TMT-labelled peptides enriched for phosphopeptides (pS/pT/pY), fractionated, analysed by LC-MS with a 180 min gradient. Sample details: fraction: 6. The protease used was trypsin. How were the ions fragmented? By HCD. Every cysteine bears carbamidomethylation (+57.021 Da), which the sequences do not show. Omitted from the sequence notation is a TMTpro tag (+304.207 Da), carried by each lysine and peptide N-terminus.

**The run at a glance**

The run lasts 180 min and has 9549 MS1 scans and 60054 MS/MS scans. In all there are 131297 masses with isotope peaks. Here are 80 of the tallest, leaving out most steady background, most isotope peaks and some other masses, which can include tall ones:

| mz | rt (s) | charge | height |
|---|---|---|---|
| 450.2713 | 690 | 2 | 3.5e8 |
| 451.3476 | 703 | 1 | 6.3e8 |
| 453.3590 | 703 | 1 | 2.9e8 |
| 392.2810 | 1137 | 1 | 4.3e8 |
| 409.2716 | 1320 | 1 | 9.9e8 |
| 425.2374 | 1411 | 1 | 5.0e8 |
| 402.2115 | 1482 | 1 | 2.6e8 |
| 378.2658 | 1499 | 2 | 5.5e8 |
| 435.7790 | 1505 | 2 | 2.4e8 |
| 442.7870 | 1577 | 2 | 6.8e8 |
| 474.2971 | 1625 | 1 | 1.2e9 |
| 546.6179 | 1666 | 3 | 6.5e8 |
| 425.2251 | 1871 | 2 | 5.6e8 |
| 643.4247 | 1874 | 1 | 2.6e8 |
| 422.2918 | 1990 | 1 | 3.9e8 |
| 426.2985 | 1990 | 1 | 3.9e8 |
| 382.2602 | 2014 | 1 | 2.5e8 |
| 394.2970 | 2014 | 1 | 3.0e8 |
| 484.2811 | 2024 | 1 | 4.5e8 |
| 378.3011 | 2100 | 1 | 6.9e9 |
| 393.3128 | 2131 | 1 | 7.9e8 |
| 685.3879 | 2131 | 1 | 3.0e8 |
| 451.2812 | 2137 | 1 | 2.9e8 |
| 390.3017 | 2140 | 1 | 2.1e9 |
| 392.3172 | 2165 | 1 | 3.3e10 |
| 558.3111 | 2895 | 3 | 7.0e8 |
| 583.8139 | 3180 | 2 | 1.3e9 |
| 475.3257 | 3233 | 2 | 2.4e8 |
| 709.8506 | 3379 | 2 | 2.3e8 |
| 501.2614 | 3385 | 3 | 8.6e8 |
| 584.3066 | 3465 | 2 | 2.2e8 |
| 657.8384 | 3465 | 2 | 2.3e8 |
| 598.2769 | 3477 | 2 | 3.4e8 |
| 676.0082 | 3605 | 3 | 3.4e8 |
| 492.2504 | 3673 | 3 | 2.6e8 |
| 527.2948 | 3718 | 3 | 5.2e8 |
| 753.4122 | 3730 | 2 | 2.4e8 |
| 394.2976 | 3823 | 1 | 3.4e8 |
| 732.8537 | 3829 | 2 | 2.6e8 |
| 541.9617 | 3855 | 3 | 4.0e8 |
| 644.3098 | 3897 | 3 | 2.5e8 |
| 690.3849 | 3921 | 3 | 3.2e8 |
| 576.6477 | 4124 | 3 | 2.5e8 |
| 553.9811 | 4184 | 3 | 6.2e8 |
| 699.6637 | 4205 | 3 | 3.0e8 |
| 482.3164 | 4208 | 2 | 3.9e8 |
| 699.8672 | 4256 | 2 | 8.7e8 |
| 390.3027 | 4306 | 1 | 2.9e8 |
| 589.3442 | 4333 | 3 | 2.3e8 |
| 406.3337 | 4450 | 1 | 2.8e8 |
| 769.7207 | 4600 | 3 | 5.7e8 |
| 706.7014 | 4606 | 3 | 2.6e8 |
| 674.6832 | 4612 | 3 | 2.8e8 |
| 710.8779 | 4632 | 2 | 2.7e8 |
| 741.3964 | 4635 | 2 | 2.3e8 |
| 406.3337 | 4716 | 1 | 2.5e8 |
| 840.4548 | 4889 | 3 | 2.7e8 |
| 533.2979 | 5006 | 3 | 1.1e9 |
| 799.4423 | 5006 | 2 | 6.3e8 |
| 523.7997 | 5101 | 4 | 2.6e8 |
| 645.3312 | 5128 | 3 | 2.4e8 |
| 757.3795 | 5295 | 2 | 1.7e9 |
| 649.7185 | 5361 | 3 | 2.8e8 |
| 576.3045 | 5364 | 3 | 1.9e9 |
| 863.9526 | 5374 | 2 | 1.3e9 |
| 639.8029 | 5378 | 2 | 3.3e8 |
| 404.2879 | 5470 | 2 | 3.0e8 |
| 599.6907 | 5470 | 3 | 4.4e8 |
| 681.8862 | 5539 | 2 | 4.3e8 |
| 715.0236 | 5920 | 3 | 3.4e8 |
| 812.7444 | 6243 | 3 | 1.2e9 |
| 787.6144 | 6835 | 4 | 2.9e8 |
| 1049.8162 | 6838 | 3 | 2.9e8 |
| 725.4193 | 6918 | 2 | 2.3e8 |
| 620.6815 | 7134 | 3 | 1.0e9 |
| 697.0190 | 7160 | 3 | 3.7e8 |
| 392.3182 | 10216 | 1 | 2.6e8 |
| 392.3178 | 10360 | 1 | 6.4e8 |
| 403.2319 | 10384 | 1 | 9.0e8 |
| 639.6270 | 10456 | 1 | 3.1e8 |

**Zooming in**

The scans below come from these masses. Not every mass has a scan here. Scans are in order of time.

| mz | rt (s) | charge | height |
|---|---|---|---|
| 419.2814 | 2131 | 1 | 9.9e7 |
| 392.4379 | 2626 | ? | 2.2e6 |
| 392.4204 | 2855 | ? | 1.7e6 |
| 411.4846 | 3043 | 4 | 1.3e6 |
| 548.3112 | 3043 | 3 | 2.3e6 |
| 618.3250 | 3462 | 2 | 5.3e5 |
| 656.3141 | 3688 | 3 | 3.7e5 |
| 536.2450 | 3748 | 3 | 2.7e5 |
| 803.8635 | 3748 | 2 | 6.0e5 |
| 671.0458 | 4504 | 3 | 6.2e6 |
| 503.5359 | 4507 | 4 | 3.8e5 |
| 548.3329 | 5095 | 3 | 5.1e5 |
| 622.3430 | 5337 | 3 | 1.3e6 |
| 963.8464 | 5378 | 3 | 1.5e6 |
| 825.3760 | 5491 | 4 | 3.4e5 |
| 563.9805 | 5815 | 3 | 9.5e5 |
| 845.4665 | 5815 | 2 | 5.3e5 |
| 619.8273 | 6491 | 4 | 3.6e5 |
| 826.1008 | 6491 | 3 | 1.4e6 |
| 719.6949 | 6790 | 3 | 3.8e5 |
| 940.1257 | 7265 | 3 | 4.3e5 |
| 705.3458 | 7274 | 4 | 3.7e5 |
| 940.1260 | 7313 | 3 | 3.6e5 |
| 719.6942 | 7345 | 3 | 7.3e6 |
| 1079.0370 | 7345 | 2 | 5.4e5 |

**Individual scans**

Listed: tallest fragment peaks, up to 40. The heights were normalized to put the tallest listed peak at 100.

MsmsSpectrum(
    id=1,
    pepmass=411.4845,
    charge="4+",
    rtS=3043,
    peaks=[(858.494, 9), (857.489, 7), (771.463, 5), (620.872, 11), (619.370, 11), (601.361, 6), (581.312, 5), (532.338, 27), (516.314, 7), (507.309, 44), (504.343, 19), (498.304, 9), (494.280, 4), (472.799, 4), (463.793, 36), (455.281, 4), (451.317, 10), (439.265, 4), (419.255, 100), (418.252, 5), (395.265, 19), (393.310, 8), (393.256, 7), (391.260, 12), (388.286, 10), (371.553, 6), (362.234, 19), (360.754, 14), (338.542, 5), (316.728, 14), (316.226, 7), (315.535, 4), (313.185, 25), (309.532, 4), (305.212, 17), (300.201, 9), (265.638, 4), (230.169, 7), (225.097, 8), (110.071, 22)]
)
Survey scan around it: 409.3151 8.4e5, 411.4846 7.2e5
Putative peptide: GGLSHS[Phospho]LRK
Match confidence: very strong
Marked peaks:
451.32	y1
360.75	y3++
362.23	b1
419.26	b2
532.34	b3
619.37	b4
395.27	y4-H3PO4++
463.79	y5-H3PO4++
507.31	y6-H3PO4++
601.36	b4-H2O
391.26	a2
504.34	a3
225.10	internal-SH
110.07	immonium H
305.21	intact tag

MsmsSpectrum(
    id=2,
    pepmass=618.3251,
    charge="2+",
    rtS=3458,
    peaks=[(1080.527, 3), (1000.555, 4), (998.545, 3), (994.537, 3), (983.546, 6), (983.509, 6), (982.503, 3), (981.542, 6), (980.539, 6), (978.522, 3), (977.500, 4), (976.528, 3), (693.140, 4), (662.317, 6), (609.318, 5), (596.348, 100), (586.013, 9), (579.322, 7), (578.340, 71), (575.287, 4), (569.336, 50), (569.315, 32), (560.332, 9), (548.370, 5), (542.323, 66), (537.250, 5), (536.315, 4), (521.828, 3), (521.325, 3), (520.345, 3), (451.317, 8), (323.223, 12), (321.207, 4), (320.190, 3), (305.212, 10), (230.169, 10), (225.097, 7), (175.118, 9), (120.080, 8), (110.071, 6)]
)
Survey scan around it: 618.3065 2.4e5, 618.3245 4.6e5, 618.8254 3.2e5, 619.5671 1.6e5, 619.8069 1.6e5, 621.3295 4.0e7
Putative peptide: PGT[Phospho]PPIGGR
Match confidence: very weak
Marked peaks:
175.12	y1
596.35	y6
579.32	y6-NH3
542.32	b3-H3PO4
569.34	precursor-H3PO4++
609.32	precursor-H2O++
305.21	intact tag

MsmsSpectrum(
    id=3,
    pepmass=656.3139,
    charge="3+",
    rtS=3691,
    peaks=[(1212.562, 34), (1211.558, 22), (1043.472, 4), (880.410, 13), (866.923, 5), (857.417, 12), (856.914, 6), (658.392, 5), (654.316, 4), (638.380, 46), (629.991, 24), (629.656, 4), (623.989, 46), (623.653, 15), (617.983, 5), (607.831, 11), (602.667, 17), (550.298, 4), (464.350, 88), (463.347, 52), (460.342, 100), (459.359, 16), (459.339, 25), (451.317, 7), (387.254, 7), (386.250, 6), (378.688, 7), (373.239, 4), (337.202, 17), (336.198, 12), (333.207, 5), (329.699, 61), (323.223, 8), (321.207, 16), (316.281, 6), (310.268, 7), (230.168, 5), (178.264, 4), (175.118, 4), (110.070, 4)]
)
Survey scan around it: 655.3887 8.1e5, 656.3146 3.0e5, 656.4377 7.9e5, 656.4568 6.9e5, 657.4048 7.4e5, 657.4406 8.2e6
Putative peptide: GRGT[Phospho]PAYPESTFGSR
Match confidence: strong
Marked peaks:
175.12	y1
654.32	y6
880.41	y8
1043.47	y9
1211.56	y11
378.69	b4++
658.39	b4-H3PO4
329.70	b4-H3PO4++
623.65	precursor-H3PO4+++

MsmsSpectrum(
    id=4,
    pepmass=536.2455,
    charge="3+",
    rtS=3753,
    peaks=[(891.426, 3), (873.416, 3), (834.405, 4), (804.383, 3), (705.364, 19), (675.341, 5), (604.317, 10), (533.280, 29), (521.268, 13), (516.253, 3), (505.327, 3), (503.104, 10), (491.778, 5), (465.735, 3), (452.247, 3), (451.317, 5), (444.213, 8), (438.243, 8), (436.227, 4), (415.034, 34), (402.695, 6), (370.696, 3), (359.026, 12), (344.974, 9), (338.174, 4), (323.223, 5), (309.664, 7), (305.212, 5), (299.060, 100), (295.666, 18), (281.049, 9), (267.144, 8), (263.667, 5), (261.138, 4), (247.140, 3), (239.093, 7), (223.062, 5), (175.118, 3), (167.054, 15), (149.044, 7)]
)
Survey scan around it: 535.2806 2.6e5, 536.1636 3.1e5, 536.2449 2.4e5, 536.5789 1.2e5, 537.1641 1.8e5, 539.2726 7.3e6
Putative peptide: M[Oxidation]S[Phospho]PGETAPFNR
Match confidence: very strong
Marked peaks:
175.12	y1
436.23	y3
533.28	y4
267.14	y4++
604.32	y5
705.36	y6
834.41	y7
891.43	y8
452.25	b1
516.25	y4-NH3
873.42	y8-H2O
521.27	b2-H3PO4
675.34	b4-H3PO4
804.38	b5-H3PO4
305.21	intact tag

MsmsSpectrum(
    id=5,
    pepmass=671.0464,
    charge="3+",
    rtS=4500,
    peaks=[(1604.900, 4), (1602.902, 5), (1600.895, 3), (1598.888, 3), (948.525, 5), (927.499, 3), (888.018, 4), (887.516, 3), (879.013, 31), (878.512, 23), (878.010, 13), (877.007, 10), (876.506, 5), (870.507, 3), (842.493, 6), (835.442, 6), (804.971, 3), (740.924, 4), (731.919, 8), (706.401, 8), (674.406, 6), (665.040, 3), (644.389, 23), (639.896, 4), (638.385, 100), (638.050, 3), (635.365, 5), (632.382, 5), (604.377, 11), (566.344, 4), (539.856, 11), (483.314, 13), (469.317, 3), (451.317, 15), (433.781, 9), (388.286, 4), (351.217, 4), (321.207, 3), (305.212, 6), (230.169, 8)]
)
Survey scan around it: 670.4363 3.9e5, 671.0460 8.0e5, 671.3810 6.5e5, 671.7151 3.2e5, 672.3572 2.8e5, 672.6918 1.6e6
Putative peptide: KEVIEAS[Phospho]DK
Match confidence: very strong
Marked peaks:
451.32	y1
566.34	y2
433.78	b2++
483.31	b3++
539.86	b4++
604.38	b5++
639.90	b6++
635.37	y3-H3PO4
706.40	y4-H3PO4
835.44	y5-H3PO4
948.53	y6-H3PO4
674.41	b7-H3PO4++
731.92	b8-H3PO4++
638.39	precursor-H3PO4+++
665.04	precursor-H2O+++
305.21	intact tag

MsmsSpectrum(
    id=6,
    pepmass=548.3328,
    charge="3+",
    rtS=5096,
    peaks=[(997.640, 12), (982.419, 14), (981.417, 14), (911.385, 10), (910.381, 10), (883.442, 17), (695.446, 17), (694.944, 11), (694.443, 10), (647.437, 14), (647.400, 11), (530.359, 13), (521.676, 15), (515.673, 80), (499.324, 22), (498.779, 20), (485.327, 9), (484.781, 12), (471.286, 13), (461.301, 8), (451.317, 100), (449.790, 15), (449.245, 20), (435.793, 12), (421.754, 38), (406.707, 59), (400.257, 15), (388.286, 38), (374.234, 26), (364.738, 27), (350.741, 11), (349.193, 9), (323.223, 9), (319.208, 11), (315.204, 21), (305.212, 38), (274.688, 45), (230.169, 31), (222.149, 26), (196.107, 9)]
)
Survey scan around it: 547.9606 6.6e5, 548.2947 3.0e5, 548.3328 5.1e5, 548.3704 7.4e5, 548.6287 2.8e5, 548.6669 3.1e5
Putative peptide: RVS[Phospho]VAVVPK
Match confidence: strong
Marked peaks:
451.32	y1
274.69	y2++
647.44	y3
449.25	b5++
498.78	b6++
530.36	y2-H2O
315.20	b3-H3PO4++
364.74	b4-H3PO4++
400.26	b5-H3PO4++
449.79	b6-H3PO4++
997.64	b7-H3PO4
499.32	b7-H3PO4++
515.67	precursor-H3PO4+++
305.21	intact tag

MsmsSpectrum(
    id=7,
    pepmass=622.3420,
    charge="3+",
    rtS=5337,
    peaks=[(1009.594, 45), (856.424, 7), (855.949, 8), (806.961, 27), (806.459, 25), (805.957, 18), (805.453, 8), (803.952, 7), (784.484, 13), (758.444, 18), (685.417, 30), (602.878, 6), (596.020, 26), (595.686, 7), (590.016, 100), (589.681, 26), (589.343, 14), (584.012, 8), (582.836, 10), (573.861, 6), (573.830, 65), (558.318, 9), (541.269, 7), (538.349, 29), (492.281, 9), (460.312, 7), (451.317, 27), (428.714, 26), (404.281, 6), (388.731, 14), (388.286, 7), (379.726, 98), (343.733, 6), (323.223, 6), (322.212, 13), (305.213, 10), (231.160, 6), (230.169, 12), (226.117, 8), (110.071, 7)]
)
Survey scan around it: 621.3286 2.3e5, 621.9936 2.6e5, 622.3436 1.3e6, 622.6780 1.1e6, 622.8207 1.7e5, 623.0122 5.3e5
Putative peptide: RIS[Phospho]DPQVFSK
Match confidence: very strong
Marked peaks:
451.32	y1
538.35	y2
685.42	y3
784.48	y4
1009.59	y6
231.16	b1++
856.42	b4
428.71	b4++
541.27	b6++
322.21	b3-H3PO4++
758.44	b4-H3PO4
379.73	b4-H3PO4++
492.28	b6-H3PO4++
589.68	precursor-H3PO4+++
226.12	internal-PQ
305.21	intact tag

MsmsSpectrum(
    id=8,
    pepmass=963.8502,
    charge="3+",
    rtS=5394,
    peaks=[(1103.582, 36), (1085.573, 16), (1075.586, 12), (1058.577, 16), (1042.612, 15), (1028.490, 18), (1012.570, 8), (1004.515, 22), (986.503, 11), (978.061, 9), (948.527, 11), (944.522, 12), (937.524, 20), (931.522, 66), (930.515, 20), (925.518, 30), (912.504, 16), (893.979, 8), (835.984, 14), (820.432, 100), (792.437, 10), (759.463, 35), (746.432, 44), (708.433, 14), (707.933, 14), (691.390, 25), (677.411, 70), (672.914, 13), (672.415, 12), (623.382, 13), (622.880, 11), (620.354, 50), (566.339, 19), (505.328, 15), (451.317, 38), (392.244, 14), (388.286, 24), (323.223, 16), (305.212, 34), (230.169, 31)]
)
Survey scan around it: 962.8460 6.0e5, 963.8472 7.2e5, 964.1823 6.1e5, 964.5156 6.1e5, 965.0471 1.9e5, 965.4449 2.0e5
Putative peptide: SLDAEPSVPSAAKPSS[Phospho]PEK
Match confidence: strong
Marked peaks:
451.32	y1
677.41	y3
1028.49	y6
893.98	y11++
392.24	b1
505.33	b2
620.35	b3
691.39	b4
820.43	b5
1004.52	b7
1103.58	b8
931.52	b13++
746.43	y4-H3PO4
930.52	y6-H3PO4
986.50	b7-H2O
1085.57	b8-H2O
792.44	a5
1075.59	a8
759.46	internal-PSAAK
305.21	intact tag

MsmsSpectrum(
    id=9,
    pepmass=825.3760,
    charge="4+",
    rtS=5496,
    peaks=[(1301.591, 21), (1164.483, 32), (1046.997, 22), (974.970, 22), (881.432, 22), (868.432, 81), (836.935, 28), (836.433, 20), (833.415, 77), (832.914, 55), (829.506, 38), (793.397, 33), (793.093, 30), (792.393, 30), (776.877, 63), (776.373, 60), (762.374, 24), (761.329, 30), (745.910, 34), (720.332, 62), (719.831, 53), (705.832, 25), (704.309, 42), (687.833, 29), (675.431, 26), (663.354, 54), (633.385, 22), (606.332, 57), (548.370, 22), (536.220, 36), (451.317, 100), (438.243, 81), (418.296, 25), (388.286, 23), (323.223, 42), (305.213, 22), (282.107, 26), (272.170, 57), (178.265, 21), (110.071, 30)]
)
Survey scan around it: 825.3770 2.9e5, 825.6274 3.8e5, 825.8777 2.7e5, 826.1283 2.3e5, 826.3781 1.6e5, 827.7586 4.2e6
Putative peptide: ISTCDSSM[Oxidation]VHIIAPDSGSTEEGPAPS[Phospho]PR
Match confidence: strong
Marked peaks:
272.17	y2
536.22	y4
704.31	y6
761.33	y7
418.30	b1
881.43	b5
1301.59	b9
719.83	b10++
776.37	b11++
832.91	b12++
868.43	b13++
438.24	y4-H3PO4
606.33	y6-H3PO4
663.35	y7-H3PO4
792.39	y8-H3PO4
110.07	immonium H
305.21	intact tag
720.33	b10++ isotope
776.88	b11++ isotope
833.42	b12++ isotope

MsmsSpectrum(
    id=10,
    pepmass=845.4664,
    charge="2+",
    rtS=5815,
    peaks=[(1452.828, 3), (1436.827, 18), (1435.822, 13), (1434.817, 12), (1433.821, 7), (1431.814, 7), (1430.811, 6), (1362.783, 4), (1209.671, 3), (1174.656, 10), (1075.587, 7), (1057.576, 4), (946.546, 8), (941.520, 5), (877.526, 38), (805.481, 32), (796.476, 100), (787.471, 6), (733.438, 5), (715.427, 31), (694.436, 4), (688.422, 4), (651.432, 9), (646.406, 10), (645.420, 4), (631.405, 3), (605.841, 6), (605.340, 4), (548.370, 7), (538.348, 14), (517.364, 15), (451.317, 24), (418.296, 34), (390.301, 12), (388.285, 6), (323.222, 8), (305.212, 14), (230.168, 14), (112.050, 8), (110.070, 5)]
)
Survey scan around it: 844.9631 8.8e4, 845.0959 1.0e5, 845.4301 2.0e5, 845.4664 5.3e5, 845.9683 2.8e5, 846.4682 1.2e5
Putative peptide: IVES[Phospho]PELSK
Match confidence: very strong
Marked peaks:
451.32	y1
538.35	y2
651.43	y3
877.53	y5
418.30	b1
517.36	b2
646.41	b3
946.55	y6-H3PO4
1075.59	y7-H3PO4
1174.66	y8-H3PO4
715.43	b4-H3PO4
941.52	b6-H3PO4
390.30	a1
796.48	precursor-H3PO4++
305.21	intact tag

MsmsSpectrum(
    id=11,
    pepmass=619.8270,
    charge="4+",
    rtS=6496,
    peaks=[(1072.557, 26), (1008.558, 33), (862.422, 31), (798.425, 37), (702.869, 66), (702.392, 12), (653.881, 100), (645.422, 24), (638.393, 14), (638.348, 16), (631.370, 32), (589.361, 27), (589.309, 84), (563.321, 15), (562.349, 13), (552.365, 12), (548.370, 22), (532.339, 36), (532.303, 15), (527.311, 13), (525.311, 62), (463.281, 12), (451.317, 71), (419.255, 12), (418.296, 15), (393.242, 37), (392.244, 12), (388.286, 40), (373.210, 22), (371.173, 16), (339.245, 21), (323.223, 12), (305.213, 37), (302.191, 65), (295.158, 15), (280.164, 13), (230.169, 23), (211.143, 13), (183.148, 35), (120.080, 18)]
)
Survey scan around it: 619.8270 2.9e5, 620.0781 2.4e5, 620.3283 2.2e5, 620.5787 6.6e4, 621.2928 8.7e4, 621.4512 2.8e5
Putative peptide: SAS[Phospho]VNKEPICLPGIM[Oxidation]R
Match confidence: very strong
Marked peaks:
589.31	y5
295.16	y5++
702.39	y6
862.42	y7
1072.56	y9
392.24	b1
463.28	b2
638.35	b6++
702.87	b7++
525.31	y5-CH4SO
638.39	y6-CH4SO
798.43	y7-CH4SO
1008.56	y9-CH4SO
532.30	b3-H3PO4
631.37	b4-H3PO4
589.36	b6-H3PO4++
653.88	b7-H3PO4++
371.17	internal-PIC
305.21	intact tag

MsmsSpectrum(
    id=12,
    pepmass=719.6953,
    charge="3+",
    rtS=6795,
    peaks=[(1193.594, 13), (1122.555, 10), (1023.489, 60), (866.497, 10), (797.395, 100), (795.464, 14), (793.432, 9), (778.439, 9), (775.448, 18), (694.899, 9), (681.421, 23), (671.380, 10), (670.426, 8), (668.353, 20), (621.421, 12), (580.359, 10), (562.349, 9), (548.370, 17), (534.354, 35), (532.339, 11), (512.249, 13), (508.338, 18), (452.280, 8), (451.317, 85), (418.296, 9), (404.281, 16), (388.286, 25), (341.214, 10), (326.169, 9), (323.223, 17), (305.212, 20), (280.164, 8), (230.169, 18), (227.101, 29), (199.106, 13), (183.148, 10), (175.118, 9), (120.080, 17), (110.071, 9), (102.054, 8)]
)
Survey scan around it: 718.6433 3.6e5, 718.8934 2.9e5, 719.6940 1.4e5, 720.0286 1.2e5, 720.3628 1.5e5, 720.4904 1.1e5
Putative peptide: FSEEPEVAANFT[Phospho]K
Match confidence: very strong
Marked peaks:
451.32	y1
452.28	b1
668.35	b3
797.40	b4
1023.49	b6
1122.56	b7
1193.59	b8
534.35	y2-H3PO4
681.42	y3-H3PO4
341.21	y3-H3PO4++
795.46	y4-H3PO4
866.50	y5-H3PO4
199.11	internal-EP-CO
227.10	internal-EP
326.17	internal-PEV
102.05	immonium E
120.08	immonium F
305.21	intact tag

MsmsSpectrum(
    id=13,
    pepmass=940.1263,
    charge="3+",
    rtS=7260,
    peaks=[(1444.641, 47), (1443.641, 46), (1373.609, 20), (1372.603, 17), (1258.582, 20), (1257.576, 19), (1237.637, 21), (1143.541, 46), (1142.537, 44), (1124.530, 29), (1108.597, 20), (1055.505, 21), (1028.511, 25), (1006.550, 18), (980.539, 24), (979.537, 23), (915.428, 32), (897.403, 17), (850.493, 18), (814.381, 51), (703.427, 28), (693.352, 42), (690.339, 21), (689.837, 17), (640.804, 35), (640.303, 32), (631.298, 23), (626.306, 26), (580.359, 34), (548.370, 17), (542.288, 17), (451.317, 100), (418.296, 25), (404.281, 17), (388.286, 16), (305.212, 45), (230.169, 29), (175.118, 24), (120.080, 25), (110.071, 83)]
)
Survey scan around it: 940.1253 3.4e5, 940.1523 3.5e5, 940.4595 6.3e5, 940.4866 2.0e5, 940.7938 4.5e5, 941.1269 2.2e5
Putative peptide: VALDFEQEM[Oxidation]ATAASSS[Phospho]SLEK
Match confidence: very weak
Runners-up: VALDFEQEM[Oxidation]ATAASS[Phospho]SSLEK, very weak; VALDFEQEM[Oxidation]ATAAS[Phospho]SSSLEK, very weak; VALDFEQEM[Oxidation]ATAASSSS[Phospho]LEK, very weak
Too few site-determining ions to place the modification firmly.
Marked peaks (first sequence):
451.32	y1
580.36	y2
404.28	b1
703.43	b4
850.49	b5
979.54	b6
120.08	immonium F
305.21	intact tag
980.54	b6 isotope

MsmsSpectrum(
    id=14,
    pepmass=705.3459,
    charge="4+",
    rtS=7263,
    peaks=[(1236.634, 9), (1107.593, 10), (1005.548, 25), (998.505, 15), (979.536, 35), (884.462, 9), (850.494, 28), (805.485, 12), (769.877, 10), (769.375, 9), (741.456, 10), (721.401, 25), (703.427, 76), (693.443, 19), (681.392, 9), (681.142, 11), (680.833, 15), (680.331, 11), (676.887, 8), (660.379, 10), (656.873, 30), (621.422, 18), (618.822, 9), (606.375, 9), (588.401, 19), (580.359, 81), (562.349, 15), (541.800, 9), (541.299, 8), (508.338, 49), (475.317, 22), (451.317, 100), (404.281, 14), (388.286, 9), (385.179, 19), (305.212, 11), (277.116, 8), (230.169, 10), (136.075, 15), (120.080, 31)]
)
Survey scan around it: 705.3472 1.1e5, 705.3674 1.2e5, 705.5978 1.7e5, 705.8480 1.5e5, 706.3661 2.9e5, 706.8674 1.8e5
Putative peptide: VALDFEQEM[Oxidation]AT[Phospho]AASSSSLEK
Match confidence: very weak
Runners-up: VALDFEQEM[Oxidation]ATAAS[Phospho]SSSLEK, very weak; VALDFEQEM[Oxidation]ATAASS[Phospho]SSLEK, very weak; VALDFEQEM[Oxidation]ATAASSS[Phospho]SLEK, very weak
Too few site-determining ions to place the modification firmly.
Marked peaks (first sequence):
451.32	y1
580.36	y2
693.44	y3
404.28	b1
475.32	b2
588.40	b3
703.43	b4
850.49	b5
979.54	b6
1107.59	b7
1236.63	b8
562.35	y2-H2O
277.12	internal-FE
120.08	immonium F
305.21	intact tag

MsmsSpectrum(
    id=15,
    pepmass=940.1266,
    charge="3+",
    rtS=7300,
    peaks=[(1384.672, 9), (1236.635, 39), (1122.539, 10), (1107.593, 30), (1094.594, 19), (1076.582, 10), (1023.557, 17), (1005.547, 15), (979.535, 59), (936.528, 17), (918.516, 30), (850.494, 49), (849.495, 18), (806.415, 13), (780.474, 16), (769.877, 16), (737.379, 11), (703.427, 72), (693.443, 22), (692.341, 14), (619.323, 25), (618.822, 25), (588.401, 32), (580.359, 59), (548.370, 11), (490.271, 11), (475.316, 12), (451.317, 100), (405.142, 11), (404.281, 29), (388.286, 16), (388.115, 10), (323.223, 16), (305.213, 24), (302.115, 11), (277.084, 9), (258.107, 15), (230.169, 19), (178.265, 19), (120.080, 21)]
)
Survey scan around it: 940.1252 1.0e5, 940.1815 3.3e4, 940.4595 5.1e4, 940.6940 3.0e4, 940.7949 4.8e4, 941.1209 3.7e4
Putative peptide: VALDFEQEM[Oxidation]ATAASSS[Phospho]SLEK
Match confidence: moderate
Runners-up: VALDFEQEM[Oxidation]ATAASS[Phospho]SSLEK, very weak
Too few site-determining ions to place the modification firmly.
Marked peaks (first sequence):
451.32	y1
580.36	y2
693.44	y3
780.47	y4
404.28	b1
475.32	b2
588.40	b3
703.43	b4
850.49	b5
979.54	b6
1107.59	b7
1236.64	b8
849.50	y5-H3PO4
936.53	y6-H3PO4
1023.56	y7-H3PO4
1094.59	y8-H3PO4
258.11	internal-EQ
277.08	internal-EM[Oxidation]
405.14	internal-QEM[Oxidation]
120.08	immonium F
305.21	intact tag

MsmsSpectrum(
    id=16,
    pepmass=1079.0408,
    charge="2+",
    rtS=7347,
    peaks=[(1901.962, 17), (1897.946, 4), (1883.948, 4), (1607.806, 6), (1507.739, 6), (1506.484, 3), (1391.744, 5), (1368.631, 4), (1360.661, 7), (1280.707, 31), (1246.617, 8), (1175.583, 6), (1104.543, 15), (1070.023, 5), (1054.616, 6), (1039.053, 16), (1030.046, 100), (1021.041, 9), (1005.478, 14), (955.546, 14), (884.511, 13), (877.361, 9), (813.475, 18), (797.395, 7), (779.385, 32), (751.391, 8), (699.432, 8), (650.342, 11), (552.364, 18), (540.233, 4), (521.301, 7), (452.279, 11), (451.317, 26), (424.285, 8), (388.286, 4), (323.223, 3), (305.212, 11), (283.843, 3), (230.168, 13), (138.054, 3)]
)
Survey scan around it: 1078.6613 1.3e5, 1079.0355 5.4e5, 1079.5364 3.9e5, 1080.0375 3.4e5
Putative peptide: FS[Phospho]EEPEVAANFTK
Match confidence: very strong
Marked peaks:
451.32	y1
552.36	y2
699.43	y3
813.48	y4
884.51	y5
955.55	y6
1054.62	y7
1280.71	y9
452.28	b1
877.36	b4
1391.74	y10-H2O
1607.81	y12-H3PO4
521.30	b2-H3PO4
650.34	b3-H3PO4
779.39	b4-H3PO4
1005.48	b6-H3PO4
1104.54	b7-H3PO4
1175.58	b8-H3PO4
1246.62	b9-H3PO4
1360.66	b10-H3PO4
1507.74	b11-H3PO4
424.29	a1
1030.05	precursor-H3PO4++
1070.02	precursor-H2O++
305.21	intact tag

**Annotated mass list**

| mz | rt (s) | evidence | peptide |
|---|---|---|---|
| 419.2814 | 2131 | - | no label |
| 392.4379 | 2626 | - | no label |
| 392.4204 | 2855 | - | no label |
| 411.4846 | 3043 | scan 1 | GGLSHS[Phospho]LRK |
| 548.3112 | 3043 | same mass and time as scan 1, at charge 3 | GGLSHS[Phospho]LRK |
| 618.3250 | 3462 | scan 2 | PGT[Phospho]PPIGGR (only a guess) |
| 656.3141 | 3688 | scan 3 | GRGT[Phospho]PAYPESTFGSR |
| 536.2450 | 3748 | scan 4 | M[Oxidation]S[Phospho]PGETAPFNR |
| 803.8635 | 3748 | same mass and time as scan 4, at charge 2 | M[Oxidation]S[Phospho]PGETAPFNR |
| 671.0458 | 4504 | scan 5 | KEVIEAS[Phospho]DK |
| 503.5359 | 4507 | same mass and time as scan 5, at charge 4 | KEVIEAS[Phospho]DK |
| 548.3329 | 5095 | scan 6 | RVS[Phospho]VAVVPK |
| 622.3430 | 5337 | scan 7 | RIS[Phospho]DPQVFSK |
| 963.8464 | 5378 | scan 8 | SLDAEPSVPSAAKPSS[Phospho]PEK |
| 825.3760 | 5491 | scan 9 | ISTCDSSM[Oxidation]VHIIAPDSGSTEEGPAPS[Phospho]PR |
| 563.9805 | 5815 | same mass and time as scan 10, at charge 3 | IVES[Phospho]PELSK |
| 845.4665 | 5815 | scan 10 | IVES[Phospho]PELSK |
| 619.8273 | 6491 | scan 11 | SAS[Phospho]VNKEPICLPGIM[Oxidation]R |
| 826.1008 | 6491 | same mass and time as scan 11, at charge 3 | SAS[Phospho]VNKEPICLPGIM[Oxidation]R |
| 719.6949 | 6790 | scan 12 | FSEEPEVAANFT[Phospho]K |
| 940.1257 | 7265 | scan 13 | VALDFEQEM[Oxidation]ATAASSS[Phospho]SLEK (only a guess) |
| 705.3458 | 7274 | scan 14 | VALDFEQEM[Oxidation]AT[Phospho]AASSSSLEK (site uncertain) |
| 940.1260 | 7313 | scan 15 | VALDFEQEM[Oxidation]ATAASSS[Phospho]SLEK (site uncertain) |
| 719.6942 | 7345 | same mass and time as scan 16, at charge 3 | FS[Phospho]EEPEVAANFTK |
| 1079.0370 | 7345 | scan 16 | FS[Phospho]EEPEVAANFTK |